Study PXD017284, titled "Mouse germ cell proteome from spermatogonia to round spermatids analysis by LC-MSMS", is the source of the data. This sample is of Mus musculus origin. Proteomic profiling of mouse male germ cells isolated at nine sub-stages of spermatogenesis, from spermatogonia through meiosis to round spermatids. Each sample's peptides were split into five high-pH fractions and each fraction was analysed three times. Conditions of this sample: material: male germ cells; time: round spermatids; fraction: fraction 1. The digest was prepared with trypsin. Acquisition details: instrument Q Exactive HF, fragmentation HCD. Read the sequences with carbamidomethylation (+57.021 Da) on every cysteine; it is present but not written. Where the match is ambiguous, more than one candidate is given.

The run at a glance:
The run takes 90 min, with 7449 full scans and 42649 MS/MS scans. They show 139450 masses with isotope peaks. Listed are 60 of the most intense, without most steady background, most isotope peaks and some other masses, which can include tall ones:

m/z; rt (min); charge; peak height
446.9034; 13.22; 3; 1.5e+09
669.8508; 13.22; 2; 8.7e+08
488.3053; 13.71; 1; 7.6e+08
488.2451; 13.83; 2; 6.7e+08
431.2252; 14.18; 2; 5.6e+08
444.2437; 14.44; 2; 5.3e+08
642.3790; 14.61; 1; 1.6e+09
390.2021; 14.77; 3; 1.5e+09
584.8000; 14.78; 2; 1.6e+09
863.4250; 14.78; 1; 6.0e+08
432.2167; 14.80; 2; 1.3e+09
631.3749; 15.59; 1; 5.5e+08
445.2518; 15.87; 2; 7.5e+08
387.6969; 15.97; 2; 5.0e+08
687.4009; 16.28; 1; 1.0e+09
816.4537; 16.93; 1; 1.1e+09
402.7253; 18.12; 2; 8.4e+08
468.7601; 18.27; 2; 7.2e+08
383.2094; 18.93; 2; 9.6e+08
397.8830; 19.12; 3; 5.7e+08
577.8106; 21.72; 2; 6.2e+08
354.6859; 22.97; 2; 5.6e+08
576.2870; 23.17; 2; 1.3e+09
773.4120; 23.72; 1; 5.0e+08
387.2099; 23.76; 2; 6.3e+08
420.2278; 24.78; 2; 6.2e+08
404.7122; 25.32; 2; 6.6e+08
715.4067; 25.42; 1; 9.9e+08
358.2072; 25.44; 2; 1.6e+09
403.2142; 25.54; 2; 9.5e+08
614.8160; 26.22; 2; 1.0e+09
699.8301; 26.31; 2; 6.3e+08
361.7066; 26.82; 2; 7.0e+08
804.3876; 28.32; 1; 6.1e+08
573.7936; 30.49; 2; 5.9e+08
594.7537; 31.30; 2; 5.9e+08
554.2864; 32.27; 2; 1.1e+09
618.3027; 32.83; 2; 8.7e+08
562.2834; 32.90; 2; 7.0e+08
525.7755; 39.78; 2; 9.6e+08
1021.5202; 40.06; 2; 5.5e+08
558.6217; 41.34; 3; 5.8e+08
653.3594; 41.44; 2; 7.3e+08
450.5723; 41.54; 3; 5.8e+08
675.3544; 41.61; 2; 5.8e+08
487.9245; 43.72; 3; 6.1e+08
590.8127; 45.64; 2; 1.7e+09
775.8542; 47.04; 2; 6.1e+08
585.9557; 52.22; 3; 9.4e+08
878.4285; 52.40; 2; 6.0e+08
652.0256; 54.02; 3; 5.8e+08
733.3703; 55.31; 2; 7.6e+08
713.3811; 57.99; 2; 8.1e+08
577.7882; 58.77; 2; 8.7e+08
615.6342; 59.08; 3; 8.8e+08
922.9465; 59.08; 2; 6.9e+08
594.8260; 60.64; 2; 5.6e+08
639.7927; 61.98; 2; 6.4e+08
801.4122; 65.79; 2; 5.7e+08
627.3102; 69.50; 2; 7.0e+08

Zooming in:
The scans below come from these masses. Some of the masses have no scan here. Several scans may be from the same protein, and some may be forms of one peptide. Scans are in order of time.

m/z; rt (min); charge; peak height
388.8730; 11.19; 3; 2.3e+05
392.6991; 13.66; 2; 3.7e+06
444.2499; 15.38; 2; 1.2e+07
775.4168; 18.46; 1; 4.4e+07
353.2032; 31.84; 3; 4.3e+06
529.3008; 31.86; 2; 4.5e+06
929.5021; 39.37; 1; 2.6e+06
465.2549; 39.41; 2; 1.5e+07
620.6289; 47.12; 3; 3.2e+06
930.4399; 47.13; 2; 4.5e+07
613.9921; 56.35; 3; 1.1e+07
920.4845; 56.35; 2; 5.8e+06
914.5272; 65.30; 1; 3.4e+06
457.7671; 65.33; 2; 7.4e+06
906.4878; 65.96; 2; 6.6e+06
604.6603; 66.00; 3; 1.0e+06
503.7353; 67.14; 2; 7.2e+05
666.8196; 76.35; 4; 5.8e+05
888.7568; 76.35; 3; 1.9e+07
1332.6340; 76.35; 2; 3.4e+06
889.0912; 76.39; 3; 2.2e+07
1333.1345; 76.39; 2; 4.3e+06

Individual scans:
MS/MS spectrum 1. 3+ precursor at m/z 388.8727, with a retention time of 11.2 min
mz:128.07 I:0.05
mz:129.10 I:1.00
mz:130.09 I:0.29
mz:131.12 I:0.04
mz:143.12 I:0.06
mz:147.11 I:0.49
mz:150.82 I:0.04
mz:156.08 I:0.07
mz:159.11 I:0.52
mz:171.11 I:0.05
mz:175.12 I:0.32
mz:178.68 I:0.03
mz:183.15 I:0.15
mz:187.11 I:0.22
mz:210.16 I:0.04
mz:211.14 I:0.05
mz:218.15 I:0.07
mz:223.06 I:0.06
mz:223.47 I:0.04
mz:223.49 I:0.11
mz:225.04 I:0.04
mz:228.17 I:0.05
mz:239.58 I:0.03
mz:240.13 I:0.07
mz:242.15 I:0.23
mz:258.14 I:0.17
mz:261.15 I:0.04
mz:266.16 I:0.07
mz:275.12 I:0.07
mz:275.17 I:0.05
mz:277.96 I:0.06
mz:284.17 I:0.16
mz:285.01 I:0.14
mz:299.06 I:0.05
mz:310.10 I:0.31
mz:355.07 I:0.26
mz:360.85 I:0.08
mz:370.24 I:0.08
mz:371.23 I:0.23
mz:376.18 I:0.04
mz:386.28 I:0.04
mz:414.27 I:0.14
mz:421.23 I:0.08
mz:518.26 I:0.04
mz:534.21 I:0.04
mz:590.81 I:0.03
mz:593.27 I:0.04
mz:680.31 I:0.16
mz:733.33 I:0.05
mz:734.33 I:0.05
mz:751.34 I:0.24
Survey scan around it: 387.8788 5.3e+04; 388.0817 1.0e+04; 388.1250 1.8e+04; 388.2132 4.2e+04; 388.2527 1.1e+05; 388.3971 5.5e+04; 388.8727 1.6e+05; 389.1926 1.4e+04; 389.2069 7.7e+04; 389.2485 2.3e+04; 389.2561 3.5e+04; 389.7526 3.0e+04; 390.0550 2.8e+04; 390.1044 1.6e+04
Proposed sequence: KVSVASGDHHK
Match probability: 99%
Labelled peaks:
mz:128.07 I:0.05 id:n/a
mz:129.10 I:1.00 id:y1-H2O
mz:130.09 I:0.29 id:y1-NH3
mz:131.12 I:0.04 id:n/a
mz:143.12 I:0.06 id:n/a
mz:147.11 I:0.49 id:y1
mz:150.82 I:0.04 id:n/a
mz:156.08 I:0.07 id:n/a
mz:159.11 I:0.52 id:n/a
mz:171.11 I:0.05 id:n/a
mz:175.12 I:0.32 id:n/a
mz:178.68 I:0.03 id:n/a
mz:183.15 I:0.15 id:n/a
mz:187.11 I:0.22 id:n/a
mz:210.16 I:0.04 id:b2-H2O
mz:211.14 I:0.05 id:b2-NH3
mz:218.15 I:0.07 id:n/a
mz:223.06 I:0.06 id:n/a
mz:223.47 I:0.04 id:n/a
mz:223.49 I:0.11 id:n/a
mz:225.04 I:0.04 id:n/a
mz:228.17 I:0.05 id:b2
mz:239.58 I:0.03 id:n/a
mz:240.13 I:0.07 id:int. SVA-H2O
mz:242.15 I:0.23 id:n/a
mz:258.14 I:0.17 id:int. SVA
mz:261.15 I:0.04 id:n/a
mz:266.16 I:0.07 id:y2-H2O
mz:275.12 I:0.07 id:n/a
mz:275.17 I:0.05 id:n/a
mz:277.96 I:0.06 id:n/a
mz:284.17 I:0.16 id:y2
mz:285.01 I:0.14 id:n/a
mz:299.06 I:0.05 id:n/a
mz:310.10 I:0.31 id:n/a
mz:355.07 I:0.26 id:n/a
mz:360.85 I:0.08 id:n/a
mz:370.24 I:0.08 id:n/a
mz:371.23 I:0.23 id:n/a
mz:376.18 I:0.04 id:y7++
mz:386.28 I:0.04 id:a4
mz:414.27 I:0.14 id:b4
mz:421.23 I:0.08 id:y3
mz:518.26 I:0.04 id:n/a
mz:534.21 I:0.04 id:n/a
mz:590.81 I:0.03 id:n/a
mz:593.27 I:0.04 id:y5
mz:680.31 I:0.16 id:y6
mz:733.33 I:0.05 id:y7-H2O
mz:734.33 I:0.05 id:n/a
mz:751.34 I:0.24 id:y7

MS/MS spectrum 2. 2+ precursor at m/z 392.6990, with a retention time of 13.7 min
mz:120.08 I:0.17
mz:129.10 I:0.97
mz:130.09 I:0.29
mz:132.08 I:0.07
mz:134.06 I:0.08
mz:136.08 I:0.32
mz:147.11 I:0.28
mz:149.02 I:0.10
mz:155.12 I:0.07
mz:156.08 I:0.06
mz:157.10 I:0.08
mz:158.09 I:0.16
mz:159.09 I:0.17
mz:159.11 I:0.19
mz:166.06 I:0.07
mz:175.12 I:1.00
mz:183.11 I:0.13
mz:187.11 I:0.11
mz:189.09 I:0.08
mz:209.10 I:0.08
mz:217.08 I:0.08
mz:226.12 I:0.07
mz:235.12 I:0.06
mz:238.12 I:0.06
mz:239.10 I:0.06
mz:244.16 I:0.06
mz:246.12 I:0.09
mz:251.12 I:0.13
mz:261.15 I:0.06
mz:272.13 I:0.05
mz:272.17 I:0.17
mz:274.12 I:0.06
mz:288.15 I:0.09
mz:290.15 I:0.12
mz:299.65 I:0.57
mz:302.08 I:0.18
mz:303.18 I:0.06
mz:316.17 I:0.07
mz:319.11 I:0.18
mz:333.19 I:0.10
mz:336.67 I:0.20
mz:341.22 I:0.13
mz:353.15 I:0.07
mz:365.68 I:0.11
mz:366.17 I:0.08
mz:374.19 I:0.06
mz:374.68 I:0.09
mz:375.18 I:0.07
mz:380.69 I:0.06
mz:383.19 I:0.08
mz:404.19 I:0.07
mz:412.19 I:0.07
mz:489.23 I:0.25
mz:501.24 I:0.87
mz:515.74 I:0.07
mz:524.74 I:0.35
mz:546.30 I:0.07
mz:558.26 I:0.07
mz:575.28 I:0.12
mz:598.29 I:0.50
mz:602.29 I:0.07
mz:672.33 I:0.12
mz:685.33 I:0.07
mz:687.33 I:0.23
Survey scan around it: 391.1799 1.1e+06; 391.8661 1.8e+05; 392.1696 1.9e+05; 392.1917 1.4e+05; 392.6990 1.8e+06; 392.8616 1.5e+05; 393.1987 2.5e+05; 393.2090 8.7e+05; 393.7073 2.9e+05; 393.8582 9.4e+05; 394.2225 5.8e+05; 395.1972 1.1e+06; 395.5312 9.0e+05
Proposed sequence: VSPPNDR
Match probability: 99%
Labelled peaks:
mz:120.08 I:0.17 id:n/a
mz:129.10 I:0.97 id:n/a
mz:130.09 I:0.29 id:n/a
mz:132.08 I:0.07 id:n/a
mz:134.06 I:0.08 id:n/a
mz:136.08 I:0.32 id:n/a
mz:147.11 I:0.28 id:n/a
mz:149.02 I:0.10 id:n/a
mz:155.12 I:0.07 id:n/a
mz:156.08 I:0.06 id:n/a
mz:157.10 I:0.08 id:n/a
mz:158.09 I:0.16 id:y1-NH3
mz:159.09 I:0.17 id:n/a
mz:159.11 I:0.19 id:a2
mz:166.06 I:0.07 id:n/a
mz:175.12 I:1.00 id:y1
mz:183.11 I:0.13 id:n/a
mz:187.11 I:0.11 id:b2
mz:189.09 I:0.08 id:n/a
mz:209.10 I:0.08 id:n/a
mz:217.08 I:0.08 id:n/a
mz:226.12 I:0.07 id:n/a
mz:235.12 I:0.06 id:n/a
mz:238.12 I:0.06 id:n/a
mz:239.10 I:0.06 id:n/a
mz:244.16 I:0.06 id:n/a
mz:246.12 I:0.09 id:n/a
mz:251.12 I:0.13 id:y4++
mz:261.15 I:0.06 id:n/a
mz:272.13 I:0.05 id:y2-H2O
mz:272.17 I:0.17 id:n/a
mz:274.12 I:0.06 id:n/a
mz:288.15 I:0.09 id:n/a
mz:290.15 I:0.12 id:y2
mz:299.65 I:0.57 id:y5++
mz:302.08 I:0.18 id:n/a
mz:303.18 I:0.06 id:n/a
mz:316.17 I:0.07 id:n/a
mz:319.11 I:0.18 id:n/a
mz:333.19 I:0.10 id:n/a
mz:336.67 I:0.20 id:n/a
mz:341.22 I:0.13 id:n/a
mz:353.15 I:0.07 id:n/a
mz:365.68 I:0.11 id:n/a
mz:366.17 I:0.08 id:n/a
mz:374.19 I:0.06 id:n/a
mz:374.68 I:0.09 id:n/a
mz:375.18 I:0.07 id:n/a
mz:380.69 I:0.06 id:n/a
mz:383.19 I:0.08 id:n/a
mz:404.19 I:0.07 id:y3
mz:412.19 I:0.07 id:n/a
mz:489.23 I:0.25 id:n/a
mz:501.24 I:0.87 id:y4
mz:515.74 I:0.07 id:n/a
mz:524.74 I:0.35 id:n/a
mz:546.30 I:0.07 id:n/a
mz:558.26 I:0.07 id:n/a
mz:575.28 I:0.12 id:n/a
mz:598.29 I:0.50 id:y5
mz:602.29 I:0.07 id:n/a
mz:672.33 I:0.12 id:n/a
mz:685.33 I:0.07 id:y6
mz:687.33 I:0.23 id:n/a

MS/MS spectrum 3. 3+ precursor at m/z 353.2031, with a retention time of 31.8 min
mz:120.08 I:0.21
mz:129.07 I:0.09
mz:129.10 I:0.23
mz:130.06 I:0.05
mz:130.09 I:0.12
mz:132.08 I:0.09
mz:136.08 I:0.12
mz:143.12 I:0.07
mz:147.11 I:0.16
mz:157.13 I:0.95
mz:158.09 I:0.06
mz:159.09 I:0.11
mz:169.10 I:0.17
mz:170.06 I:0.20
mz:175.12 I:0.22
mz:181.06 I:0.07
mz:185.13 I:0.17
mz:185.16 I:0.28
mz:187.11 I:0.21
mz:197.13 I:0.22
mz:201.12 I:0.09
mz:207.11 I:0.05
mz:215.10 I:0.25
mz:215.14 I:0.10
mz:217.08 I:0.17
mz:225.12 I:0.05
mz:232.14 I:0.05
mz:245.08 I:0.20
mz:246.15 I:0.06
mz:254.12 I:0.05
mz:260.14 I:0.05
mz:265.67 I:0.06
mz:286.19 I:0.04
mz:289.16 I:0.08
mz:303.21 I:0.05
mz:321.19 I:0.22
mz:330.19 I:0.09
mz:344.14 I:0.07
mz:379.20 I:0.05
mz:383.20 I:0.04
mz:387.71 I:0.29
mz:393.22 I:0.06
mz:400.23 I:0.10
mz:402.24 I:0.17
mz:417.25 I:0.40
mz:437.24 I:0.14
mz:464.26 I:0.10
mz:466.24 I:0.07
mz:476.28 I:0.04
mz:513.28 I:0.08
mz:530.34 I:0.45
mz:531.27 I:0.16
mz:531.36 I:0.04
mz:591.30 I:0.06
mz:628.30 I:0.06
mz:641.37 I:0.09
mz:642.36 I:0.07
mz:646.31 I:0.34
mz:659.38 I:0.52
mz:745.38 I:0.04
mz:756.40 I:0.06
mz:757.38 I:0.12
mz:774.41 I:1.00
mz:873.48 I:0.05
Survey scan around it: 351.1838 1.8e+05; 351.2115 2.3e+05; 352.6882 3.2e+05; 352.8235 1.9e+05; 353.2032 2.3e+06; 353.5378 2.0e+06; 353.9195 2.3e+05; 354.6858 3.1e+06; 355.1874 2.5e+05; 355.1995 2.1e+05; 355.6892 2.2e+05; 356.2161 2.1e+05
Proposed sequence: ALVDELNRK
Match probability: 99%
Labelled peaks:
mz:120.08 I:0.21 id:n/a
mz:129.07 I:0.09 id:n/a
mz:129.10 I:0.23 id:y1-H2O
mz:130.06 I:0.05 id:n/a
mz:130.09 I:0.12 id:y1-NH3
mz:132.08 I:0.09 id:n/a
mz:136.08 I:0.12 id:n/a
mz:143.12 I:0.07 id:n/a
mz:147.11 I:0.16 id:y1
mz:157.13 I:0.95 id:a2
mz:158.09 I:0.06 id:n/a
mz:159.09 I:0.11 id:n/a
mz:169.10 I:0.17 id:n/a
mz:170.06 I:0.20 id:n/a
mz:175.12 I:0.22 id:n/a
mz:181.06 I:0.07 id:n/a
mz:185.13 I:0.17 id:b2
mz:185.16 I:0.28 id:n/a
mz:187.11 I:0.21 id:int. VD-CO
mz:197.13 I:0.22 id:n/a
mz:201.12 I:0.09 id:n/a
mz:207.11 I:0.05 id:n/a
mz:215.10 I:0.25 id:int. VD
mz:215.14 I:0.10 id:n/a
mz:217.08 I:0.17 id:int. DE-CO
mz:225.12 I:0.05 id:n/a
mz:232.14 I:0.05 id:n/a
mz:245.08 I:0.20 id:int. DE
mz:246.15 I:0.06 id:n/a
mz:254.12 I:0.05 id:n/a
mz:260.14 I:0.05 id:n/a
mz:265.67 I:0.06 id:y4++
mz:286.19 I:0.04 id:y2-NH3
mz:289.16 I:0.08 id:n/a
mz:303.21 I:0.05 id:y2
mz:321.19 I:0.22 id:y5-H2O++
mz:330.19 I:0.09 id:y5++
mz:344.14 I:0.07 id:int. VDE
mz:379.20 I:0.05 id:n/a
mz:383.20 I:0.04 id:n/a
mz:387.71 I:0.29 id:y6++
mz:393.22 I:0.06 id:n/a
mz:400.23 I:0.10 id:y3-NH3
mz:402.24 I:0.17 id:n/a
mz:417.25 I:0.40 id:y3
mz:437.24 I:0.14 id:y7++
mz:464.26 I:0.10 id:n/a
mz:466.24 I:0.07 id:n/a
mz:476.28 I:0.04 id:n/a
mz:513.28 I:0.08 id:n/a
mz:530.34 I:0.45 id:y4
mz:531.27 I:0.16 id:n/a
mz:531.36 I:0.04 id:n/a
mz:591.30 I:0.06 id:n/a
mz:628.30 I:0.06 id:n/a
mz:641.37 I:0.09 id:y5-H2O
mz:642.36 I:0.07 id:n/a
mz:646.31 I:0.34 id:n/a
mz:659.38 I:0.52 id:y5
mz:745.38 I:0.04 id:n/a
mz:756.40 I:0.06 id:y6-H2O
mz:757.38 I:0.12 id:y6-NH3
mz:774.41 I:1.00 id:y6
mz:873.48 I:0.05 id:y7

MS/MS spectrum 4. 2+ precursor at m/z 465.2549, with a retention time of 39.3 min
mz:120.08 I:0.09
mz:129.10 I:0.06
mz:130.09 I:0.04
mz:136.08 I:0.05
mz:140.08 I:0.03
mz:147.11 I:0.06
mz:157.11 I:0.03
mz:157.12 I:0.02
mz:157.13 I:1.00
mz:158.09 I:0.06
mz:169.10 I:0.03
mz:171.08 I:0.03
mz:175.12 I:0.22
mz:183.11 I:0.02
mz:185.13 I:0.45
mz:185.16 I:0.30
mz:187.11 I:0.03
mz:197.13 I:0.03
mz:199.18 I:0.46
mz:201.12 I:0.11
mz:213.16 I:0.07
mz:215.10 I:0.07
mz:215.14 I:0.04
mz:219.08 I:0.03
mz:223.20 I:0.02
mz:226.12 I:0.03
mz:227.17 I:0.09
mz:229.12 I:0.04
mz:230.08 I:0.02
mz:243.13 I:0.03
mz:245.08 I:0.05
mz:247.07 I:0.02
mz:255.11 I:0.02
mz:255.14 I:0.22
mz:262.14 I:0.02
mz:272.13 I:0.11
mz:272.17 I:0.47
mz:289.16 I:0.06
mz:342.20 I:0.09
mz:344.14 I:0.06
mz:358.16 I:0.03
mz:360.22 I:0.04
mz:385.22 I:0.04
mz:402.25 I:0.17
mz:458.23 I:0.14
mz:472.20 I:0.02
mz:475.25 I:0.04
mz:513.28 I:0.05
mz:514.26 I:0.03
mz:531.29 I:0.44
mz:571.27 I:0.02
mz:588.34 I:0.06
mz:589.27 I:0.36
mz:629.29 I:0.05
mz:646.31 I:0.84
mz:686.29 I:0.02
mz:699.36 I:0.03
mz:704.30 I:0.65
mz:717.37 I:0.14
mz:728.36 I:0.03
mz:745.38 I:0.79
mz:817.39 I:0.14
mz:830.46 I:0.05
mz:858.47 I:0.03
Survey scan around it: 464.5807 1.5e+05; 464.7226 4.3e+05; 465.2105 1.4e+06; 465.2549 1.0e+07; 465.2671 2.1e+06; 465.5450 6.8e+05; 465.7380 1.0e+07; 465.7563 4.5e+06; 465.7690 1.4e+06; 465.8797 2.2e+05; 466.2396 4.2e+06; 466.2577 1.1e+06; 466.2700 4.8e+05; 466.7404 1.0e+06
Compared with scan 3, this peptide measures about 128.09 Da lighter. The peaks in common include that scan's b2. Moved by the same mass: scan 3's y2 to 175.12 (y1 here), y3 to 289.16 (y2 here), y4 to 402.25 (y3 here), y5 to 531.29 (y4 here), y6 to 646.31 (y5 here).
Proposed sequence: ALVDELNR
Match probability: 99%
Labelled peaks:
mz:120.08 I:0.09 id:n/a
mz:129.10 I:0.06 id:n/a
mz:130.09 I:0.04 id:n/a
mz:136.08 I:0.05 id:n/a
mz:140.08 I:0.03 id:n/a
mz:147.11 I:0.06 id:n/a
mz:157.11 I:0.03 id:y1-H2O
mz:157.12 I:0.02 id:n/a
mz:157.13 I:1.00 id:a2
mz:158.09 I:0.06 id:y1-NH3
mz:169.10 I:0.03 id:n/a
mz:171.08 I:0.03 id:n/a
mz:175.12 I:0.22 id:y1
mz:183.11 I:0.02 id:n/a
mz:185.13 I:0.45 id:b2
mz:185.16 I:0.30 id:int. LV-CO
mz:187.11 I:0.03 id:int. VD-CO
mz:197.13 I:0.03 id:n/a
mz:199.18 I:0.46 id:n/a
mz:201.12 I:0.11 id:n/a
mz:213.16 I:0.07 id:int. LV
mz:215.10 I:0.07 id:int. VD
mz:215.14 I:0.04 id:int. EL-CO
mz:219.08 I:0.03 id:n/a
mz:223.20 I:0.02 id:n/a
mz:226.12 I:0.03 id:n/a
mz:227.17 I:0.09 id:n/a
mz:229.12 I:0.04 id:n/a
mz:230.08 I:0.02 id:n/a
mz:243.13 I:0.03 id:int. EL
mz:245.08 I:0.05 id:int. DE
mz:247.07 I:0.02 id:n/a
mz:255.11 I:0.02 id:n/a
mz:255.14 I:0.22 id:n/a
mz:262.14 I:0.02 id:n/a
mz:272.13 I:0.11 id:y2-NH3
mz:272.17 I:0.47 id:n/a
mz:289.16 I:0.06 id:y2
mz:342.20 I:0.09 id:n/a
mz:344.14 I:0.06 id:int. VDE
mz:358.16 I:0.03 id:int. DEL
mz:360.22 I:0.04 id:n/a
mz:385.22 I:0.04 id:y3-NH3
mz:402.25 I:0.17 id:y3
mz:458.23 I:0.14 id:n/a
mz:472.20 I:0.02 id:int. DELN
mz:475.25 I:0.04 id:n/a
mz:513.28 I:0.05 id:y4-H2O
mz:514.26 I:0.03 id:y4-NH3
mz:531.29 I:0.44 id:y4
mz:571.27 I:0.02 id:n/a
mz:588.34 I:0.06 id:n/a
mz:589.27 I:0.36 id:n/a
mz:629.29 I:0.05 id:y5-NH3
mz:646.31 I:0.84 id:y5
mz:686.29 I:0.02 id:n/a
mz:699.36 I:0.03 id:n/a
mz:704.30 I:0.65 id:n/a
mz:717.37 I:0.14 id:n/a
mz:728.36 I:0.03 id:y6-NH3
mz:745.38 I:0.79 id:y6
mz:817.39 I:0.14 id:n/a
mz:830.46 I:0.05 id:n/a
mz:858.47 I:0.03 id:y7
Probably mixed in: LLDMGEPR, charge 2, m/z 465.74; its peaks: b2 227.17, y2 272.17, b3 342.20, y4 458.23, y5 589.27, y6 704.30, y7 817.39

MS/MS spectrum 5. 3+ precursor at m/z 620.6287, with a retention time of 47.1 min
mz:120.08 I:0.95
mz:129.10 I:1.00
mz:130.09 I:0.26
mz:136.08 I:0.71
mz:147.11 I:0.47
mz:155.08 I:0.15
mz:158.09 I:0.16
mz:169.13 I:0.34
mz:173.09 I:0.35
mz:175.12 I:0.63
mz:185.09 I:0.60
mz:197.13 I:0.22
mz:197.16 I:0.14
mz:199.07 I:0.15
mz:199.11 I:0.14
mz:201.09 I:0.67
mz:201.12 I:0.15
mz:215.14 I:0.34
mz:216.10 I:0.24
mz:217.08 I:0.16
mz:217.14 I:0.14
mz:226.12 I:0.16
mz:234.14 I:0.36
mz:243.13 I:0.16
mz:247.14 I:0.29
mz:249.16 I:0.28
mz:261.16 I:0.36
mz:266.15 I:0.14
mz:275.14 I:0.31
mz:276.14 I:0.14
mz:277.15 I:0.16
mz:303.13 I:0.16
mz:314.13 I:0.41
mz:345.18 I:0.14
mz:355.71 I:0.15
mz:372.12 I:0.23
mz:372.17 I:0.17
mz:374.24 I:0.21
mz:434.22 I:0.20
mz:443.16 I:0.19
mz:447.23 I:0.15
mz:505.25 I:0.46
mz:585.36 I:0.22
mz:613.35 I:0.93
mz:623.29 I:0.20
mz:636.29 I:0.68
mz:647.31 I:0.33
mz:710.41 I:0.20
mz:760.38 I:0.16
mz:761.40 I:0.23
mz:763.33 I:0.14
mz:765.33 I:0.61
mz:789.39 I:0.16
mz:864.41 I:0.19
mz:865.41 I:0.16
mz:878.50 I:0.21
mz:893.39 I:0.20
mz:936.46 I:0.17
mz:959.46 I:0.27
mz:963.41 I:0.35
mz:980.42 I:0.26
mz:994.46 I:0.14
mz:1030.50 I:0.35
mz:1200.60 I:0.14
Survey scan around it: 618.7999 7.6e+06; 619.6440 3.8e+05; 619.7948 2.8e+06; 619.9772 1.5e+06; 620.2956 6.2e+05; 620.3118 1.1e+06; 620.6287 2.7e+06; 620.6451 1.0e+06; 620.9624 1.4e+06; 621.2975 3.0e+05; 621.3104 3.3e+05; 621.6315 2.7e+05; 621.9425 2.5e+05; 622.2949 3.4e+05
Proposed sequence: (ac)-AAEASSTGLASCHLVESK
Match probability: 90%
Labelled peaks:
mz:120.08 I:0.95 id:n/a
mz:129.10 I:1.00 id:y1-H2O
mz:130.09 I:0.26 id:y1-NH3
mz:136.08 I:0.71 id:n/a
mz:147.11 I:0.47 id:y1
mz:155.08 I:0.15 id:n/a
mz:158.09 I:0.16 id:n/a
mz:169.13 I:0.34 id:n/a
mz:173.09 I:0.35 id:y3-H2O++
mz:175.12 I:0.63 id:n/a
mz:185.09 I:0.60 id:b2
mz:197.13 I:0.22 id:n/a
mz:197.16 I:0.14 id:n/a
mz:199.07 I:0.15 id:n/a
mz:199.11 I:0.14 id:n/a
mz:201.09 I:0.67 id:n/a
mz:201.12 I:0.15 id:n/a
mz:215.14 I:0.34 id:n/a
mz:216.10 I:0.24 id:n/a
mz:217.08 I:0.16 id:n/a
mz:217.14 I:0.14 id:n/a
mz:226.12 I:0.16 id:n/a
mz:234.14 I:0.36 id:y2
mz:243.13 I:0.16 id:n/a
mz:247.14 I:0.29 id:n/a
mz:249.16 I:0.28 id:n/a
mz:261.16 I:0.36 id:n/a
mz:266.15 I:0.14 id:n/a
mz:275.14 I:0.31 id:n/a
mz:276.14 I:0.14 id:n/a
mz:277.15 I:0.16 id:n/a
mz:303.13 I:0.16 id:n/a
mz:314.13 I:0.41 id:b3
mz:345.18 I:0.14 id:y3-H2O
mz:355.71 I:0.15 id:n/a
mz:372.12 I:0.23 id:n/a
mz:372.17 I:0.17 id:n/a
mz:374.24 I:0.21 id:n/a
mz:434.22 I:0.20 id:n/a
mz:443.16 I:0.19 id:n/a
mz:447.23 I:0.15 id:n/a
mz:505.25 I:0.46 id:n/a
mz:585.36 I:0.22 id:n/a
mz:613.35 I:0.93 id:n/a
mz:623.29 I:0.20 id:n/a
mz:636.29 I:0.68 id:n/a
mz:647.31 I:0.33 id:n/a
mz:710.41 I:0.20 id:n/a
mz:760.38 I:0.16 id:n/a
mz:761.40 I:0.23 id:n/a
mz:763.33 I:0.14 id:n/a
mz:765.33 I:0.61 id:n/a
mz:789.39 I:0.16 id:n/a
mz:864.41 I:0.19 id:n/a
mz:865.41 I:0.16 id:y17-NH3++
mz:878.50 I:0.21 id:n/a
mz:893.39 I:0.20 id:n/a
mz:936.46 I:0.17 id:n/a
mz:959.46 I:0.27 id:y8
mz:963.41 I:0.35 id:n/a
mz:980.42 I:0.26 id:n/a
mz:994.46 I:0.14 id:n/a
mz:1030.50 I:0.35 id:y9
mz:1200.60 I:0.14 id:y11

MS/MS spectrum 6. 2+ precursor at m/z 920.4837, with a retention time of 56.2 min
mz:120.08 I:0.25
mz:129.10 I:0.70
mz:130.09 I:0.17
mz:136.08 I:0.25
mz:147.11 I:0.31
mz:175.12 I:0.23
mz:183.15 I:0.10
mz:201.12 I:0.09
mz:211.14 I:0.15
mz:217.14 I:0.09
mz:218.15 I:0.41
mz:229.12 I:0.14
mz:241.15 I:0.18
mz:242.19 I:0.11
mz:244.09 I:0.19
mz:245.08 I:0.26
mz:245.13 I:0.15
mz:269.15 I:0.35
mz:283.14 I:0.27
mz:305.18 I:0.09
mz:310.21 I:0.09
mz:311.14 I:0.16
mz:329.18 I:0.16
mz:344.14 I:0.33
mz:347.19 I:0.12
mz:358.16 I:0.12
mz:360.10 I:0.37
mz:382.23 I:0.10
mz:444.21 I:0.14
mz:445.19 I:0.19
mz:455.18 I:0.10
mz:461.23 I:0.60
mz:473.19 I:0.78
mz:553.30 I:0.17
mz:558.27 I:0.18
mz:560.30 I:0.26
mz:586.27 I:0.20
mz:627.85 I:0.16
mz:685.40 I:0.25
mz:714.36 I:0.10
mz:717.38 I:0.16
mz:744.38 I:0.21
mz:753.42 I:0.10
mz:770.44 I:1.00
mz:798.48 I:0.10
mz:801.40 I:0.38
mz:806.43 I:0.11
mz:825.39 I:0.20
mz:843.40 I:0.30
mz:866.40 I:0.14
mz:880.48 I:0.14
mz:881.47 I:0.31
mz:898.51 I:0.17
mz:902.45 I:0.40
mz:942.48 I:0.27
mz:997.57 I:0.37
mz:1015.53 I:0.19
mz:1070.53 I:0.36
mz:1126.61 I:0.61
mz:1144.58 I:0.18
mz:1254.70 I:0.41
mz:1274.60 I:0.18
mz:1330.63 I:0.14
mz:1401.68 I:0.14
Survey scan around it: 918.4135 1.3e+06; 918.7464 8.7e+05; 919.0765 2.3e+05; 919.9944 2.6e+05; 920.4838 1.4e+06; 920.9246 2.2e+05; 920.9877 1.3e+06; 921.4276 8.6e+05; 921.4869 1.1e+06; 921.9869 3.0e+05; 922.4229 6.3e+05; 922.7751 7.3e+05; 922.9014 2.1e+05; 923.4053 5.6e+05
Proposed sequence: IDDELKEVQPLVNEAK
Match probability: 99%
Labelled peaks:
mz:120.08 I:0.25 id:n/a
mz:129.10 I:0.70 id:y1-H2O
mz:130.09 I:0.17 id:y1-NH3
mz:136.08 I:0.25 id:n/a
mz:147.11 I:0.31 id:y1
mz:175.12 I:0.23 id:n/a
mz:183.15 I:0.10 id:int. PL-CO
mz:201.12 I:0.09 id:a2
mz:211.14 I:0.15 id:int. PL
mz:217.14 I:0.09 id:n/a
mz:218.15 I:0.41 id:y2
mz:229.12 I:0.14 id:b2
mz:241.15 I:0.18 id:n/a
mz:242.19 I:0.11 id:int. LK
mz:244.09 I:0.19 id:int. NE
mz:245.08 I:0.26 id:int. DE
mz:245.13 I:0.15 id:n/a
mz:269.15 I:0.35 id:n/a
mz:283.14 I:0.27 id:n/a
mz:305.18 I:0.09 id:n/a
mz:310.21 I:0.09 id:int. PLV
mz:311.14 I:0.16 id:n/a
mz:329.18 I:0.16 id:y3-H2O
mz:344.14 I:0.33 id:b3
mz:347.19 I:0.12 id:y3
mz:358.16 I:0.12 id:int. DEL
mz:360.10 I:0.37 id:int. DDE
mz:382.23 I:0.10 id:n/a
mz:444.21 I:0.14 id:y4-NH3
mz:445.19 I:0.19 id:a4
mz:455.18 I:0.10 id:b4-H2O
mz:461.23 I:0.60 id:y4
mz:473.19 I:0.78 id:b4
mz:553.30 I:0.17 id:int. PLVNE
mz:558.27 I:0.18 id:a5
mz:560.30 I:0.26 id:y5
mz:586.27 I:0.20 id:b5
mz:627.85 I:0.16 id:y11++
mz:685.40 I:0.25 id:n/a
mz:714.36 I:0.10 id:b6
mz:717.38 I:0.16 id:n/a
mz:744.38 I:0.21 id:n/a
mz:753.42 I:0.10 id:y7-NH3
mz:770.44 I:1.00 id:y7
mz:798.48 I:0.10 id:n/a
mz:801.40 I:0.38 id:n/a
mz:806.43 I:0.11 id:y14++
mz:825.39 I:0.20 id:b7-H2O
mz:843.40 I:0.30 id:b7
mz:866.40 I:0.14 id:n/a
mz:880.48 I:0.14 id:y8-H2O
mz:881.47 I:0.31 id:y8-NH3
mz:898.51 I:0.17 id:n/a
mz:902.45 I:0.40 id:n/a
mz:942.48 I:0.27 id:b8
mz:997.57 I:0.37 id:y9
mz:1015.53 I:0.19 id:n/a
mz:1070.53 I:0.36 id:b9
mz:1126.61 I:0.61 id:y10
mz:1144.58 I:0.18 id:n/a
mz:1254.70 I:0.41 id:y11
mz:1274.60 I:0.18 id:n/a
mz:1330.63 I:0.14 id:n/a
mz:1401.68 I:0.14 id:n/a
Probably mixed in: FYEAGEELTGPGAMAAAR, charge 2, m/z 920.93; its peaks: y1 175.12, b2 311.14, y8 744.38, y9 801.40, y10 902.45, y11 1015.53, y12 1144.58, y14 1330.63, y15 1401.68

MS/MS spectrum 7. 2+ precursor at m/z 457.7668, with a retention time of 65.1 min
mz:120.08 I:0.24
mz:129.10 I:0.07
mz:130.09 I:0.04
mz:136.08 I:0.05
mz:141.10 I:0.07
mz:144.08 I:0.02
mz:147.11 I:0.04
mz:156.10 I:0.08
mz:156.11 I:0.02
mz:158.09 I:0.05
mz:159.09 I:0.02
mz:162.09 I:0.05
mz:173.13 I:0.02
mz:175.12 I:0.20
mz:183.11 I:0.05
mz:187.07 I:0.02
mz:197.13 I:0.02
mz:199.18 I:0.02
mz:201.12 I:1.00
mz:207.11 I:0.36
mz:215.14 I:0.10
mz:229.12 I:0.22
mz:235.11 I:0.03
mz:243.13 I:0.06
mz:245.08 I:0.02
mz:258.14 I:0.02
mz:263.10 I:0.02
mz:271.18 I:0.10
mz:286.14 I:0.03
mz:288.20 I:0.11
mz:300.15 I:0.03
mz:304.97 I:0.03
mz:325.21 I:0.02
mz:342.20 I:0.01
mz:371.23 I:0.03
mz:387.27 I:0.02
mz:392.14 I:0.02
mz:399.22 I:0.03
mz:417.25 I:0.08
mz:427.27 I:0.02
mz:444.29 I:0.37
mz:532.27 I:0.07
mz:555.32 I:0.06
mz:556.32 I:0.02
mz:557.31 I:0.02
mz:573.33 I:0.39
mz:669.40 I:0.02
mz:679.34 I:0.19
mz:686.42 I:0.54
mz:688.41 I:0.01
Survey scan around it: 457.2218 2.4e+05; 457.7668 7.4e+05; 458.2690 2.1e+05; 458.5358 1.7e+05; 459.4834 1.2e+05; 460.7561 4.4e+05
Proposed sequence: DILEGVLR
Match probability: 99%
Labelled peaks:
mz:120.08 I:0.24 id:n/a
mz:129.10 I:0.07 id:n/a
mz:130.09 I:0.04 id:n/a
mz:136.08 I:0.05 id:n/a
mz:141.10 I:0.07 id:n/a
mz:144.08 I:0.02 id:n/a
mz:147.11 I:0.04 id:n/a
mz:156.10 I:0.08 id:n/a
mz:156.11 I:0.02 id:n/a
mz:158.09 I:0.05 id:y1-NH3
mz:159.09 I:0.02 id:n/a
mz:162.09 I:0.05 id:n/a
mz:173.13 I:0.02 id:n/a
mz:175.12 I:0.20 id:y1
mz:183.11 I:0.05 id:n/a
mz:187.07 I:0.02 id:int. EG
mz:197.13 I:0.02 id:n/a
mz:199.18 I:0.02 id:n/a
mz:201.12 I:1.00 id:a2
mz:207.11 I:0.36 id:n/a
mz:215.14 I:0.10 id:int. LE-CO
mz:229.12 I:0.22 id:b2
mz:235.11 I:0.03 id:n/a
mz:243.13 I:0.06 id:int. LE
mz:245.08 I:0.02 id:n/a
mz:258.14 I:0.02 id:n/a
mz:263.10 I:0.02 id:n/a
mz:271.18 I:0.10 id:y2-NH3
mz:286.14 I:0.03 id:int. EGV
mz:288.20 I:0.11 id:y2
mz:300.15 I:0.03 id:int. LEG
mz:304.97 I:0.03 id:n/a
mz:325.21 I:0.02 id:n/a
mz:342.20 I:0.01 id:b3
mz:371.23 I:0.03 id:n/a
mz:387.27 I:0.02 id:y3
mz:392.14 I:0.02 id:n/a
mz:399.22 I:0.03 id:int. LEGV
mz:417.25 I:0.08 id:n/a
mz:427.27 I:0.02 id:y4-NH3
mz:444.29 I:0.37 id:y4
mz:532.27 I:0.07 id:n/a
mz:555.32 I:0.06 id:y5-H2O
mz:556.32 I:0.02 id:n/a
mz:557.31 I:0.02 id:n/a
mz:573.33 I:0.39 id:y5
mz:669.40 I:0.02 id:n/a
mz:679.34 I:0.19 id:n/a
mz:686.42 I:0.54 id:y6
mz:688.41 I:0.01 id:n/a

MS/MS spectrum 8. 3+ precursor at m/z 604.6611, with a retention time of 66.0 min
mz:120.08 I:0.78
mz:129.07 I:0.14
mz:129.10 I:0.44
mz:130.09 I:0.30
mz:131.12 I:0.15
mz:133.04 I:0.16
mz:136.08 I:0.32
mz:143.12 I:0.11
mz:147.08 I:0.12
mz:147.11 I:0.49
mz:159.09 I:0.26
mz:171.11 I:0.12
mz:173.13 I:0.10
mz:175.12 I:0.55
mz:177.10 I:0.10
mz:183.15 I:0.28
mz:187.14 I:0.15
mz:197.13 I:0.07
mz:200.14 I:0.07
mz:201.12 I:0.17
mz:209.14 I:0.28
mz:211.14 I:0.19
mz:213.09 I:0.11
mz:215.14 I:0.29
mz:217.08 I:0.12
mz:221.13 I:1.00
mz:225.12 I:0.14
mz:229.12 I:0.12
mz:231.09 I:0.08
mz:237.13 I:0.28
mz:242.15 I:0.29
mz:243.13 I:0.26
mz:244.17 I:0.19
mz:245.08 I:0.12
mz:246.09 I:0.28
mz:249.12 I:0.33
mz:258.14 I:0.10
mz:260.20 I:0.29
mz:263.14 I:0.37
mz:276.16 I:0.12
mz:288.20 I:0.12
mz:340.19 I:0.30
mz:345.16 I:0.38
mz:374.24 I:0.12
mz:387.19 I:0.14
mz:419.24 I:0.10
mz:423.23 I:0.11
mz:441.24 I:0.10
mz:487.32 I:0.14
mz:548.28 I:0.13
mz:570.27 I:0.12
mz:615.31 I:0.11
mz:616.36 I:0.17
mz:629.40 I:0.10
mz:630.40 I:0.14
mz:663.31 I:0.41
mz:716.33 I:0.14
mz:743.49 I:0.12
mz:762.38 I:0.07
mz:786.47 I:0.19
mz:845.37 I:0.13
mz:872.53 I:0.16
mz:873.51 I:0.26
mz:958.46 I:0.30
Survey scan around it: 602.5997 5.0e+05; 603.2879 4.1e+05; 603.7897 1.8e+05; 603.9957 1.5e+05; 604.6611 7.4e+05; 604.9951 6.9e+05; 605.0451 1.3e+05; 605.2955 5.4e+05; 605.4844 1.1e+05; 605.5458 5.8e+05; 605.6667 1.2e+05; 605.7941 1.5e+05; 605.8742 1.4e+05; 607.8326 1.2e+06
Proposed sequence: IQPLETEQSGLELNLK
Match probability: 99%
Labelled peaks:
mz:120.08 I:0.78 id:n/a
mz:129.07 I:0.14 id:n/a
mz:129.10 I:0.44 id:y1-H2O
mz:130.09 I:0.30 id:y1-NH3
mz:131.12 I:0.15 id:n/a
mz:133.04 I:0.16 id:n/a
mz:136.08 I:0.32 id:n/a
mz:143.12 I:0.11 id:n/a
mz:147.08 I:0.12 id:n/a
mz:147.11 I:0.49 id:y1
mz:159.09 I:0.26 id:n/a
mz:171.11 I:0.12 id:n/a
mz:173.13 I:0.10 id:n/a
mz:175.12 I:0.55 id:n/a
mz:177.10 I:0.10 id:n/a
mz:183.15 I:0.28 id:n/a
mz:187.14 I:0.15 id:n/a
mz:197.13 I:0.07 id:n/a
mz:200.14 I:0.07 id:n/a
mz:201.12 I:0.17 id:n/a
mz:209.14 I:0.28 id:n/a
mz:211.14 I:0.19 id:n/a
mz:213.09 I:0.11 id:n/a
mz:215.14 I:0.29 id:n/a
mz:217.08 I:0.12 id:n/a
mz:221.13 I:1.00 id:n/a
mz:225.12 I:0.14 id:b2-NH3
mz:229.12 I:0.12 id:n/a
mz:231.09 I:0.08 id:n/a
mz:237.13 I:0.28 id:n/a
mz:242.15 I:0.29 id:b2
mz:243.13 I:0.26 id:n/a
mz:244.17 I:0.19 id:y4++
mz:245.08 I:0.12 id:n/a
mz:246.09 I:0.28 id:n/a
mz:249.12 I:0.33 id:n/a
mz:258.14 I:0.10 id:n/a
mz:260.20 I:0.29 id:y2
mz:263.14 I:0.37 id:n/a
mz:276.16 I:0.12 id:n/a
mz:288.20 I:0.12 id:n/a
mz:340.19 I:0.30 id:n/a
mz:345.16 I:0.38 id:n/a
mz:374.24 I:0.12 id:y3
mz:387.19 I:0.14 id:n/a
mz:419.24 I:0.10 id:n/a
mz:423.23 I:0.11 id:n/a
mz:441.24 I:0.10 id:n/a
mz:487.32 I:0.14 id:y4
mz:548.28 I:0.13 id:n/a
mz:570.27 I:0.12 id:n/a
mz:615.31 I:0.11 id:n/a
mz:616.36 I:0.17 id:y5
mz:629.40 I:0.10 id:n/a
mz:630.40 I:0.14 id:n/a
mz:663.31 I:0.41 id:n/a
mz:716.33 I:0.14 id:n/a
mz:743.49 I:0.12 id:n/a
mz:762.38 I:0.07 id:n/a
mz:786.47 I:0.19 id:y7
mz:845.37 I:0.13 id:n/a
mz:872.53 I:0.16 id:n/a
mz:873.51 I:0.26 id:n/a
mz:958.46 I:0.30 id:n/a

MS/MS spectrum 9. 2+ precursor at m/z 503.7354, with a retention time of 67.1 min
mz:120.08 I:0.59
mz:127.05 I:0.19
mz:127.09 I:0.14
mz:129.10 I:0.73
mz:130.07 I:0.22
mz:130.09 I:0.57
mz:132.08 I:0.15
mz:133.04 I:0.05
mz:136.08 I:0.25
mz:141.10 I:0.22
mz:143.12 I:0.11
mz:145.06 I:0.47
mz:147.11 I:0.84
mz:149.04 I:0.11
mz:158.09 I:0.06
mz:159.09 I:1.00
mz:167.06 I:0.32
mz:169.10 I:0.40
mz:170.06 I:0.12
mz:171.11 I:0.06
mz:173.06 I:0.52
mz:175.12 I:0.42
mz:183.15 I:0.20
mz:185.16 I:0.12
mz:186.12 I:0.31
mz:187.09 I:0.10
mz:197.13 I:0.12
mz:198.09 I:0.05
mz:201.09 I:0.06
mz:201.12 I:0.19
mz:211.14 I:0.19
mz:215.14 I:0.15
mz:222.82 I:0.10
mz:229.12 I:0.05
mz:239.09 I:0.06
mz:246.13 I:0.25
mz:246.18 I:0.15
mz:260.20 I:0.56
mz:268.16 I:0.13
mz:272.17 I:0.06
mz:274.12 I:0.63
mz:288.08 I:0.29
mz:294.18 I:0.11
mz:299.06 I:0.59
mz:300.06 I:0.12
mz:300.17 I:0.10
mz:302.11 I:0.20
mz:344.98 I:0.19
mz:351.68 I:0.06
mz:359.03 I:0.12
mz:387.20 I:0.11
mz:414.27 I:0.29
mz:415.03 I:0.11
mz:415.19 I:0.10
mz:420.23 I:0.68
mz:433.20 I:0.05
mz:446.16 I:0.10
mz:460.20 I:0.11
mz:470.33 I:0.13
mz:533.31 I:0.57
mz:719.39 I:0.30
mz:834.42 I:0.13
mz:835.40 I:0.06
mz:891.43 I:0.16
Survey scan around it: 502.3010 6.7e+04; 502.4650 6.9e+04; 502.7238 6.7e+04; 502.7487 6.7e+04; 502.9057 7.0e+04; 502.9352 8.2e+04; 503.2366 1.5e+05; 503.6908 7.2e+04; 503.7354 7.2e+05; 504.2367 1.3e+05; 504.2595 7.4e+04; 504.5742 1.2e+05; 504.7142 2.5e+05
Proposed sequence: N(deam)GDWLCLK
Match probability: 99%
Labelled peaks:
mz:120.08 I:0.59 id:n/a
mz:127.05 I:0.19 id:n/a
mz:127.09 I:0.14 id:n/a
mz:129.10 I:0.73 id:y1-H2O
mz:130.07 I:0.22 id:n/a
mz:130.09 I:0.57 id:y1-NH3
mz:132.08 I:0.15 id:n/a
mz:133.04 I:0.05 id:imm. C(cam)
mz:136.08 I:0.25 id:n/a
mz:141.10 I:0.22 id:n/a
mz:143.12 I:0.11 id:n/a
mz:145.06 I:0.47 id:a2
mz:147.11 I:0.84 id:y1
mz:149.04 I:0.11 id:n/a
mz:158.09 I:0.06 id:n/a
mz:159.09 I:1.00 id:imm. W
mz:167.06 I:0.32 id:n/a
mz:169.10 I:0.40 id:n/a
mz:170.06 I:0.12 id:n/a
mz:171.11 I:0.06 id:n/a
mz:173.06 I:0.52 id:b2
mz:175.12 I:0.42 id:n/a
mz:183.15 I:0.20 id:n/a
mz:185.16 I:0.12 id:n/a
mz:186.12 I:0.31 id:n/a
mz:187.09 I:0.10 id:n/a
mz:197.13 I:0.12 id:n/a
mz:198.09 I:0.05 id:n/a
mz:201.09 I:0.06 id:n/a
mz:201.12 I:0.19 id:n/a
mz:211.14 I:0.19 id:n/a
mz:215.14 I:0.15 id:n/a
mz:222.82 I:0.10 id:n/a
mz:229.12 I:0.05 id:n/a
mz:239.09 I:0.06 id:n/a
mz:246.13 I:0.25 id:n/a
mz:246.18 I:0.15 id:n/a
mz:260.20 I:0.56 id:y2
mz:268.16 I:0.13 id:n/a
mz:272.17 I:0.06 id:n/a
mz:274.12 I:0.63 id:n/a
mz:288.08 I:0.29 id:b3
mz:294.18 I:0.11 id:n/a
mz:299.06 I:0.59 id:n/a
mz:300.06 I:0.12 id:n/a
mz:300.17 I:0.10 id:n/a
mz:302.11 I:0.20 id:n/a
mz:344.98 I:0.19 id:n/a
mz:351.68 I:0.06 id:y5-NH3++
mz:359.03 I:0.12 id:n/a
mz:387.20 I:0.11 id:int. LCL
mz:414.27 I:0.29 id:n/a
mz:415.03 I:0.11 id:n/a
mz:415.19 I:0.10 id:n/a
mz:420.23 I:0.68 id:y3
mz:433.20 I:0.05 id:n/a
mz:446.16 I:0.10 id:n/a
mz:460.20 I:0.11 id:int. WLC
mz:470.33 I:0.13 id:n/a
mz:533.31 I:0.57 id:y4
mz:719.39 I:0.30 id:y5
mz:834.42 I:0.13 id:y6
mz:835.40 I:0.06 id:n/a
mz:891.43 I:0.16 id:y7

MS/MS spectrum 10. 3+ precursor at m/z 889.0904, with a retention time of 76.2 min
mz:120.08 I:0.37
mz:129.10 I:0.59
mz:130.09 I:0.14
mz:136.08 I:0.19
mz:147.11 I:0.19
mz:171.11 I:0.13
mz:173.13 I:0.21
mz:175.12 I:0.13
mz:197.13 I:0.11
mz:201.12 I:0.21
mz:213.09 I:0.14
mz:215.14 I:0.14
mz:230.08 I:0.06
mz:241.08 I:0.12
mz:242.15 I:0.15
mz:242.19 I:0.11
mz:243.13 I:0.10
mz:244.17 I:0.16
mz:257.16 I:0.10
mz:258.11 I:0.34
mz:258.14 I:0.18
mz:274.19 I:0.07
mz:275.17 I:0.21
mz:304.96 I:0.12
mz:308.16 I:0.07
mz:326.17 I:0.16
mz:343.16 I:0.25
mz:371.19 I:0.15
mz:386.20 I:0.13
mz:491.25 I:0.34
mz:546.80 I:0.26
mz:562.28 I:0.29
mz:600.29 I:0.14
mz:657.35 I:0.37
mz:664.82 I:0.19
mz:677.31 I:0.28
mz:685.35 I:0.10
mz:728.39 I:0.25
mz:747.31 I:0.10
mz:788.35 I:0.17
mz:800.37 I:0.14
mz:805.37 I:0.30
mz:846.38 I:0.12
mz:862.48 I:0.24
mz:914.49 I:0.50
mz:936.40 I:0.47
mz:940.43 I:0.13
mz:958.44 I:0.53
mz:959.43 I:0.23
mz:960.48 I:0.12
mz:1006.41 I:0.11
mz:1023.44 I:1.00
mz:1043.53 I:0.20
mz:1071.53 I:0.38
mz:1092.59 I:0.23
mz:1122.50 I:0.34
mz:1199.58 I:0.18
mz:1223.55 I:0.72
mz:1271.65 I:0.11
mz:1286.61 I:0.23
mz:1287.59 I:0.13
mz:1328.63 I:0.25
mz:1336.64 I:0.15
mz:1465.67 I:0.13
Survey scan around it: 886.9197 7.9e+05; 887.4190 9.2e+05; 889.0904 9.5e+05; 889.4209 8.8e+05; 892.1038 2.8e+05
Proposed sequence: IKQDEADSALQEITVSMQDASEQK isolated at M+1
Match probability: 99%
Labelled peaks:
mz:120.08 I:0.37 id:n/a
mz:129.10 I:0.59 id:y1-H2O
mz:130.09 I:0.14 id:y1-NH3
mz:136.08 I:0.19 id:n/a
mz:147.11 I:0.19 id:y1
mz:171.11 I:0.13 id:n/a
mz:173.13 I:0.21 id:int. TV-CO
mz:175.12 I:0.13 id:n/a
mz:197.13 I:0.11 id:int. IT-H2O
mz:201.12 I:0.21 id:int. TV
mz:213.09 I:0.14 id:n/a
mz:215.14 I:0.14 id:int. IT
mz:230.08 I:0.06 id:n/a
mz:241.08 I:0.12 id:n/a
mz:242.15 I:0.15 id:int. LQ
mz:242.19 I:0.11 id:b2
mz:243.13 I:0.10 id:int. EI
mz:244.17 I:0.16 id:n/a
mz:257.16 I:0.10 id:y2-H2O
mz:258.11 I:0.34 id:int. QE
mz:258.14 I:0.18 id:y2-NH3
mz:274.19 I:0.07 id:n/a
mz:275.17 I:0.21 id:y2
mz:304.96 I:0.12 id:n/a
mz:308.16 I:0.07 id:n/a
mz:326.17 I:0.16 id:n/a
mz:343.16 I:0.25 id:n/a
mz:371.19 I:0.15 id:int. LQE
mz:386.20 I:0.13 id:y3-H2O
mz:491.25 I:0.34 id:y4
mz:546.80 I:0.26 id:n/a
mz:562.28 I:0.29 id:y5
mz:600.29 I:0.14 id:b11++
mz:657.35 I:0.37 id:a6
mz:664.82 I:0.19 id:b12++
mz:677.31 I:0.28 id:y6
mz:685.35 I:0.10 id:b6
mz:728.39 I:0.25 id:n/a
mz:747.31 I:0.10 id:n/a
mz:788.35 I:0.17 id:y7-NH3
mz:800.37 I:0.14 id:b7
mz:805.37 I:0.30 id:y7
mz:846.38 I:0.12 id:n/a
mz:862.48 I:0.24 id:n/a
mz:914.49 I:0.50 id:n/a
mz:936.40 I:0.47 id:y8
mz:940.43 I:0.13 id:b9-H2O
mz:958.44 I:0.53 id:b9
mz:959.43 I:0.23 id:n/a
mz:960.48 I:0.12 id:n/a
mz:1006.41 I:0.11 id:y9-NH3
mz:1023.44 I:1.00 id:y9
mz:1043.53 I:0.20 id:a10
mz:1071.53 I:0.38 id:b10
mz:1092.59 I:0.23 id:n/a
mz:1122.50 I:0.34 id:y10
mz:1199.58 I:0.18 id:b11
mz:1223.55 I:0.72 id:y11
mz:1271.65 I:0.11 id:n/a
mz:1286.61 I:0.23 id:n/a
mz:1287.59 I:0.13 id:n/a
mz:1328.63 I:0.25 id:b12
mz:1336.64 I:0.15 id:y12
mz:1465.67 I:0.13 id:y13

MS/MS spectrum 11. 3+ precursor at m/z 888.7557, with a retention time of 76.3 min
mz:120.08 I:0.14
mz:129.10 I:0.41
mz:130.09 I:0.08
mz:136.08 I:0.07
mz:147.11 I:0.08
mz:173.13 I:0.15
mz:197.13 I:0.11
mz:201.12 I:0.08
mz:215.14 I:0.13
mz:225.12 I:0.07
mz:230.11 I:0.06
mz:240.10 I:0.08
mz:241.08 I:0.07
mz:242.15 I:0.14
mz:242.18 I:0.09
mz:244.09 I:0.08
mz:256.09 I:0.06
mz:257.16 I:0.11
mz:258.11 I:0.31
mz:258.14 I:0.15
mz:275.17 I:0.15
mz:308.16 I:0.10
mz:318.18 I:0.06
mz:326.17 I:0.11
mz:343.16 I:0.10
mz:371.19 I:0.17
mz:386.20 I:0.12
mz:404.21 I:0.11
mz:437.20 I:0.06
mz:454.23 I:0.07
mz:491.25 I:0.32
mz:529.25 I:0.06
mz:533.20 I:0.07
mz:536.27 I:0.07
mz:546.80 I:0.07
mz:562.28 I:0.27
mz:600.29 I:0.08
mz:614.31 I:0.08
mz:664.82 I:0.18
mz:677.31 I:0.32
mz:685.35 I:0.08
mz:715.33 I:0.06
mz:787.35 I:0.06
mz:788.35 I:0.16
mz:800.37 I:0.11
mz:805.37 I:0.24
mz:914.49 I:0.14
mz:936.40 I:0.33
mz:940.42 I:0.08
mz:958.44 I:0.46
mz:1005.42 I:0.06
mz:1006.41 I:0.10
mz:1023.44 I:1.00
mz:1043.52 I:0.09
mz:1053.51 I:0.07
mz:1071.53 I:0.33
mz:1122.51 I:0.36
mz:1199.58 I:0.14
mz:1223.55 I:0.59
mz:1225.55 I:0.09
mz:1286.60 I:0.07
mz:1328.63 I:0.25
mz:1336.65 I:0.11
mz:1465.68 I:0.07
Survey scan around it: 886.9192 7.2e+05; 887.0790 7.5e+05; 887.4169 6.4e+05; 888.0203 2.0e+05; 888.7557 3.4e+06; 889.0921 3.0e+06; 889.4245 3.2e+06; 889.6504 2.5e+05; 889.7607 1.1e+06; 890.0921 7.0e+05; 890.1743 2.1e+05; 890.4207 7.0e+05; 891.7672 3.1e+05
Proposed sequence: IKQDEADSALQEITVSMQDASEQK
Match probability: 99%
Labelled peaks:
mz:120.08 I:0.14 id:n/a
mz:129.10 I:0.41 id:y1-H2O
mz:130.09 I:0.08 id:y1-NH3
mz:136.08 I:0.07 id:n/a
mz:147.11 I:0.08 id:y1
mz:173.13 I:0.15 id:int. TV-CO
mz:197.13 I:0.11 id:int. IT-H2O
mz:201.12 I:0.08 id:int. TV
mz:215.14 I:0.13 id:int. IT
mz:225.12 I:0.07 id:n/a
mz:230.11 I:0.06 id:int. QE-CO
mz:240.10 I:0.08 id:int. QE-H2O
mz:241.08 I:0.07 id:n/a
mz:242.15 I:0.14 id:int. LQ
mz:242.18 I:0.09 id:b2
mz:244.09 I:0.08 id:int. QD
mz:256.09 I:0.06 id:n/a
mz:257.16 I:0.11 id:y2-H2O
mz:258.11 I:0.31 id:int. QE
mz:258.14 I:0.15 id:y2-NH3
mz:275.17 I:0.15 id:y2
mz:308.16 I:0.10 id:n/a
mz:318.18 I:0.06 id:n/a
mz:326.17 I:0.11 id:n/a
mz:343.16 I:0.10 id:n/a
mz:371.19 I:0.17 id:int. LQE
mz:386.20 I:0.12 id:y3-H2O
mz:404.21 I:0.11 id:y3
mz:437.20 I:0.06 id:n/a
mz:454.23 I:0.07 id:n/a
mz:491.25 I:0.32 id:y4
mz:529.25 I:0.06 id:n/a
mz:533.20 I:0.07 id:n/a
mz:536.27 I:0.07 id:b10++
mz:546.80 I:0.07 id:n/a
mz:562.28 I:0.27 id:y5
mz:600.29 I:0.08 id:b11++
mz:614.31 I:0.08 id:b5
mz:664.82 I:0.18 id:b12++
mz:677.31 I:0.32 id:y6
mz:685.35 I:0.08 id:b6
mz:715.33 I:0.06 id:n/a
mz:787.35 I:0.06 id:y7-H2O
mz:788.35 I:0.16 id:y7-NH3
mz:800.37 I:0.11 id:b7
mz:805.37 I:0.24 id:y7
mz:914.49 I:0.14 id:n/a
mz:936.40 I:0.33 id:y8
mz:940.42 I:0.08 id:b9-H2O
mz:958.44 I:0.46 id:b9
mz:1005.42 I:0.06 id:y9-H2O
mz:1006.41 I:0.10 id:y9-NH3
mz:1023.44 I:1.00 id:y9
mz:1043.52 I:0.09 id:n/a
mz:1053.51 I:0.07 id:b10-H2O
mz:1071.53 I:0.33 id:b10
mz:1122.51 I:0.36 id:y10
mz:1199.58 I:0.14 id:b11
mz:1223.55 I:0.59 id:y11
mz:1225.55 I:0.09 id:n/a
mz:1286.60 I:0.07 id:n/a
mz:1328.63 I:0.25 id:b12
mz:1336.65 I:0.11 id:y12
mz:1465.68 I:0.07 id:y13

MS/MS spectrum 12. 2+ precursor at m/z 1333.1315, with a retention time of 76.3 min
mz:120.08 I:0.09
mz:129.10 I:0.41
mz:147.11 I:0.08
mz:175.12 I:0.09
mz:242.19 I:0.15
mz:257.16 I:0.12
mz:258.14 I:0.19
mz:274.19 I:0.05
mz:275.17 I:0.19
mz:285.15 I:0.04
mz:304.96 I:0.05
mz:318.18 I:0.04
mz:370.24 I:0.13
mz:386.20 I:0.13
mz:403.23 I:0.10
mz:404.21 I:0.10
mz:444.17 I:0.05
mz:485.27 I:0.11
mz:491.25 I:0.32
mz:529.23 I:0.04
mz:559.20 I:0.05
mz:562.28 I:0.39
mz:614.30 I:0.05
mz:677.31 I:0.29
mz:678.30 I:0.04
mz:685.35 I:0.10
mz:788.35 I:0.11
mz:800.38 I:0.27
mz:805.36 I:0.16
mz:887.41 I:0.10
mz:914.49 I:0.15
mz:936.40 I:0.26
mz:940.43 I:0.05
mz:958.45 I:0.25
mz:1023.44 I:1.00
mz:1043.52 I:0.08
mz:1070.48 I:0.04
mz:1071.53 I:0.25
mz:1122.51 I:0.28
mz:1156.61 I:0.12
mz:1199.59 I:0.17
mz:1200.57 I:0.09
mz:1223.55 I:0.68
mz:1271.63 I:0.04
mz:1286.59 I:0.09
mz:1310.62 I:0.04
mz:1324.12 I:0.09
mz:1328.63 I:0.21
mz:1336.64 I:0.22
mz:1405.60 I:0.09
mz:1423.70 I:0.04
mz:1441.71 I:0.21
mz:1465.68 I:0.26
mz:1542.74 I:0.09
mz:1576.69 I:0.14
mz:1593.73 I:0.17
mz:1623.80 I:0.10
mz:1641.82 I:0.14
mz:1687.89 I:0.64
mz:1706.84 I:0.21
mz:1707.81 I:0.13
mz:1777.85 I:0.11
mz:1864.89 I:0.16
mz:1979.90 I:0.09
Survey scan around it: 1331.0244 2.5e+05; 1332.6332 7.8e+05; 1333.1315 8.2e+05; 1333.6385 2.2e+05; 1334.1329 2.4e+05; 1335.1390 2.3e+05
Proposed sequence: IKQDEADSALQEITVSMQDASEQK isolated at M+1
Match probability: 99%
Labelled peaks:
mz:120.08 I:0.09 id:n/a
mz:129.10 I:0.41 id:y1-H2O
mz:147.11 I:0.08 id:y1
mz:175.12 I:0.09 id:n/a
mz:242.19 I:0.15 id:b2
mz:257.16 I:0.12 id:y2-H2O
mz:258.14 I:0.19 id:y2-NH3
mz:274.19 I:0.05 id:n/a
mz:275.17 I:0.19 id:y2
mz:285.15 I:0.04 id:n/a
mz:304.96 I:0.05 id:n/a
mz:318.18 I:0.04 id:n/a
mz:370.24 I:0.13 id:b3
mz:386.20 I:0.13 id:y3-H2O
mz:403.23 I:0.10 id:n/a
mz:404.21 I:0.10 id:y3
mz:444.17 I:0.05 id:int. QDEA
mz:485.27 I:0.11 id:b4
mz:491.25 I:0.32 id:y4
mz:529.23 I:0.04 id:n/a
mz:559.20 I:0.05 id:n/a
mz:562.28 I:0.39 id:y5
mz:614.30 I:0.05 id:n/a
mz:677.31 I:0.29 id:y6
mz:678.30 I:0.04 id:n/a
mz:685.35 I:0.10 id:b6
mz:788.35 I:0.11 id:y7-NH3
mz:800.38 I:0.27 id:b7
mz:805.36 I:0.16 id:y7
mz:887.41 I:0.10 id:b8
mz:914.49 I:0.15 id:n/a
mz:936.40 I:0.26 id:y8
mz:940.43 I:0.05 id:b9-H2O
mz:958.45 I:0.25 id:b9
mz:1023.44 I:1.00 id:y9
mz:1043.52 I:0.08 id:n/a
mz:1070.48 I:0.04 id:n/a
mz:1071.53 I:0.25 id:b10
mz:1122.51 I:0.28 id:y10
mz:1156.61 I:0.12 id:n/a
mz:1199.59 I:0.17 id:b11
mz:1200.57 I:0.09 id:n/a
mz:1223.55 I:0.68 id:y11
mz:1271.63 I:0.04 id:n/a
mz:1286.59 I:0.09 id:n/a
mz:1310.62 I:0.04 id:b12-H2O
mz:1324.12 I:0.09 id:p-NH3++
mz:1328.63 I:0.21 id:b12
mz:1336.64 I:0.22 id:y12
mz:1405.60 I:0.09 id:n/a
mz:1423.70 I:0.04 id:b13-H2O
mz:1441.71 I:0.21 id:b13
mz:1465.68 I:0.26 id:y13
mz:1542.74 I:0.09 id:n/a
mz:1576.69 I:0.14 id:y14-NH3
mz:1593.73 I:0.17 id:y14
mz:1623.80 I:0.10 id:b15-H2O
mz:1641.82 I:0.14 id:b15
mz:1687.89 I:0.64 id:n/a
mz:1706.84 I:0.21 id:y15
mz:1707.81 I:0.13 id:n/a
mz:1777.85 I:0.11 id:y16
mz:1864.89 I:0.16 id:y17
mz:1979.90 I:0.09 id:y18

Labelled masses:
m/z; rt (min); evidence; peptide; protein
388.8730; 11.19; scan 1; KVSVASGDHHK; Rnf17
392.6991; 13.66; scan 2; VSPPNDR; Dync2h1
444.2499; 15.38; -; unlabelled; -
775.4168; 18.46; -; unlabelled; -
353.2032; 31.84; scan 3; ALVDELNRK; Dync2h1
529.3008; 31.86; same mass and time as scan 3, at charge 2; ALVDELNRK; Dync2h1
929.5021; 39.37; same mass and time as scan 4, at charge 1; ALVDELNR; Dync2h1
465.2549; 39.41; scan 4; ALVDELNR; Dync2h1
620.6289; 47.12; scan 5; (ac)-AAEASSTGLASCHLVESK; Rnf17
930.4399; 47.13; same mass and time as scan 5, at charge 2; (ac)-AAEASSTGLASCHLVESK; Rnf17
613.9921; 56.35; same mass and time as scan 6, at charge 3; IDDELKEVQPLVNEAK; Dync2h1
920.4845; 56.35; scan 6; IDDELKEVQPLVNEAK; Dync2h1
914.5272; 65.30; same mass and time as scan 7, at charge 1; DILEGVLR; Dync2h1
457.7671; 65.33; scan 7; DILEGVLR; Dync2h1
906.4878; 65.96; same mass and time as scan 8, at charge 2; IQPLETEQSGLELNLK; Dync2h1
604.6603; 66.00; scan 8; IQPLETEQSGLELNLK; Dync2h1
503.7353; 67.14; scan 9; N(deam)GDWLCLK; Dync2h1
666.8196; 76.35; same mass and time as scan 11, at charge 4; IKQDEADSALQEITVSMQDASEQK; Dync2h1
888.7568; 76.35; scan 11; IKQDEADSALQEITVSMQDASEQK; Dync2h1
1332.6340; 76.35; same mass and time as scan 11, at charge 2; IKQDEADSALQEITVSMQDASEQK; Dync2h1
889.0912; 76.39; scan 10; IKQDEADSALQEITVSMQDASEQK isolated at M+1; Dync2h1
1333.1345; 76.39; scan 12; IKQDEADSALQEITVSMQDASEQK isolated at M+1; Dync2h1

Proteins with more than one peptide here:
- Scans 1 and 5: 2 peptides of RING finger protein 17 (Rnf17, Q99MV7). These scans cover residues 2-19 and 36-46 of its 1640 residues.
- Scans 2, 3, 4, 6, 7, 8, 9, 10, 11 and 12: 8 peptides of Cytoplasmic dynein 2 heavy chain 1 (Dync2h1, Q45VK7). These scans cover residues 2908-2916, 2926-2949, 2973-2988, 3014-3021, 3105-3120, 3772-3779 and 4060-4066 of its 4306 residues.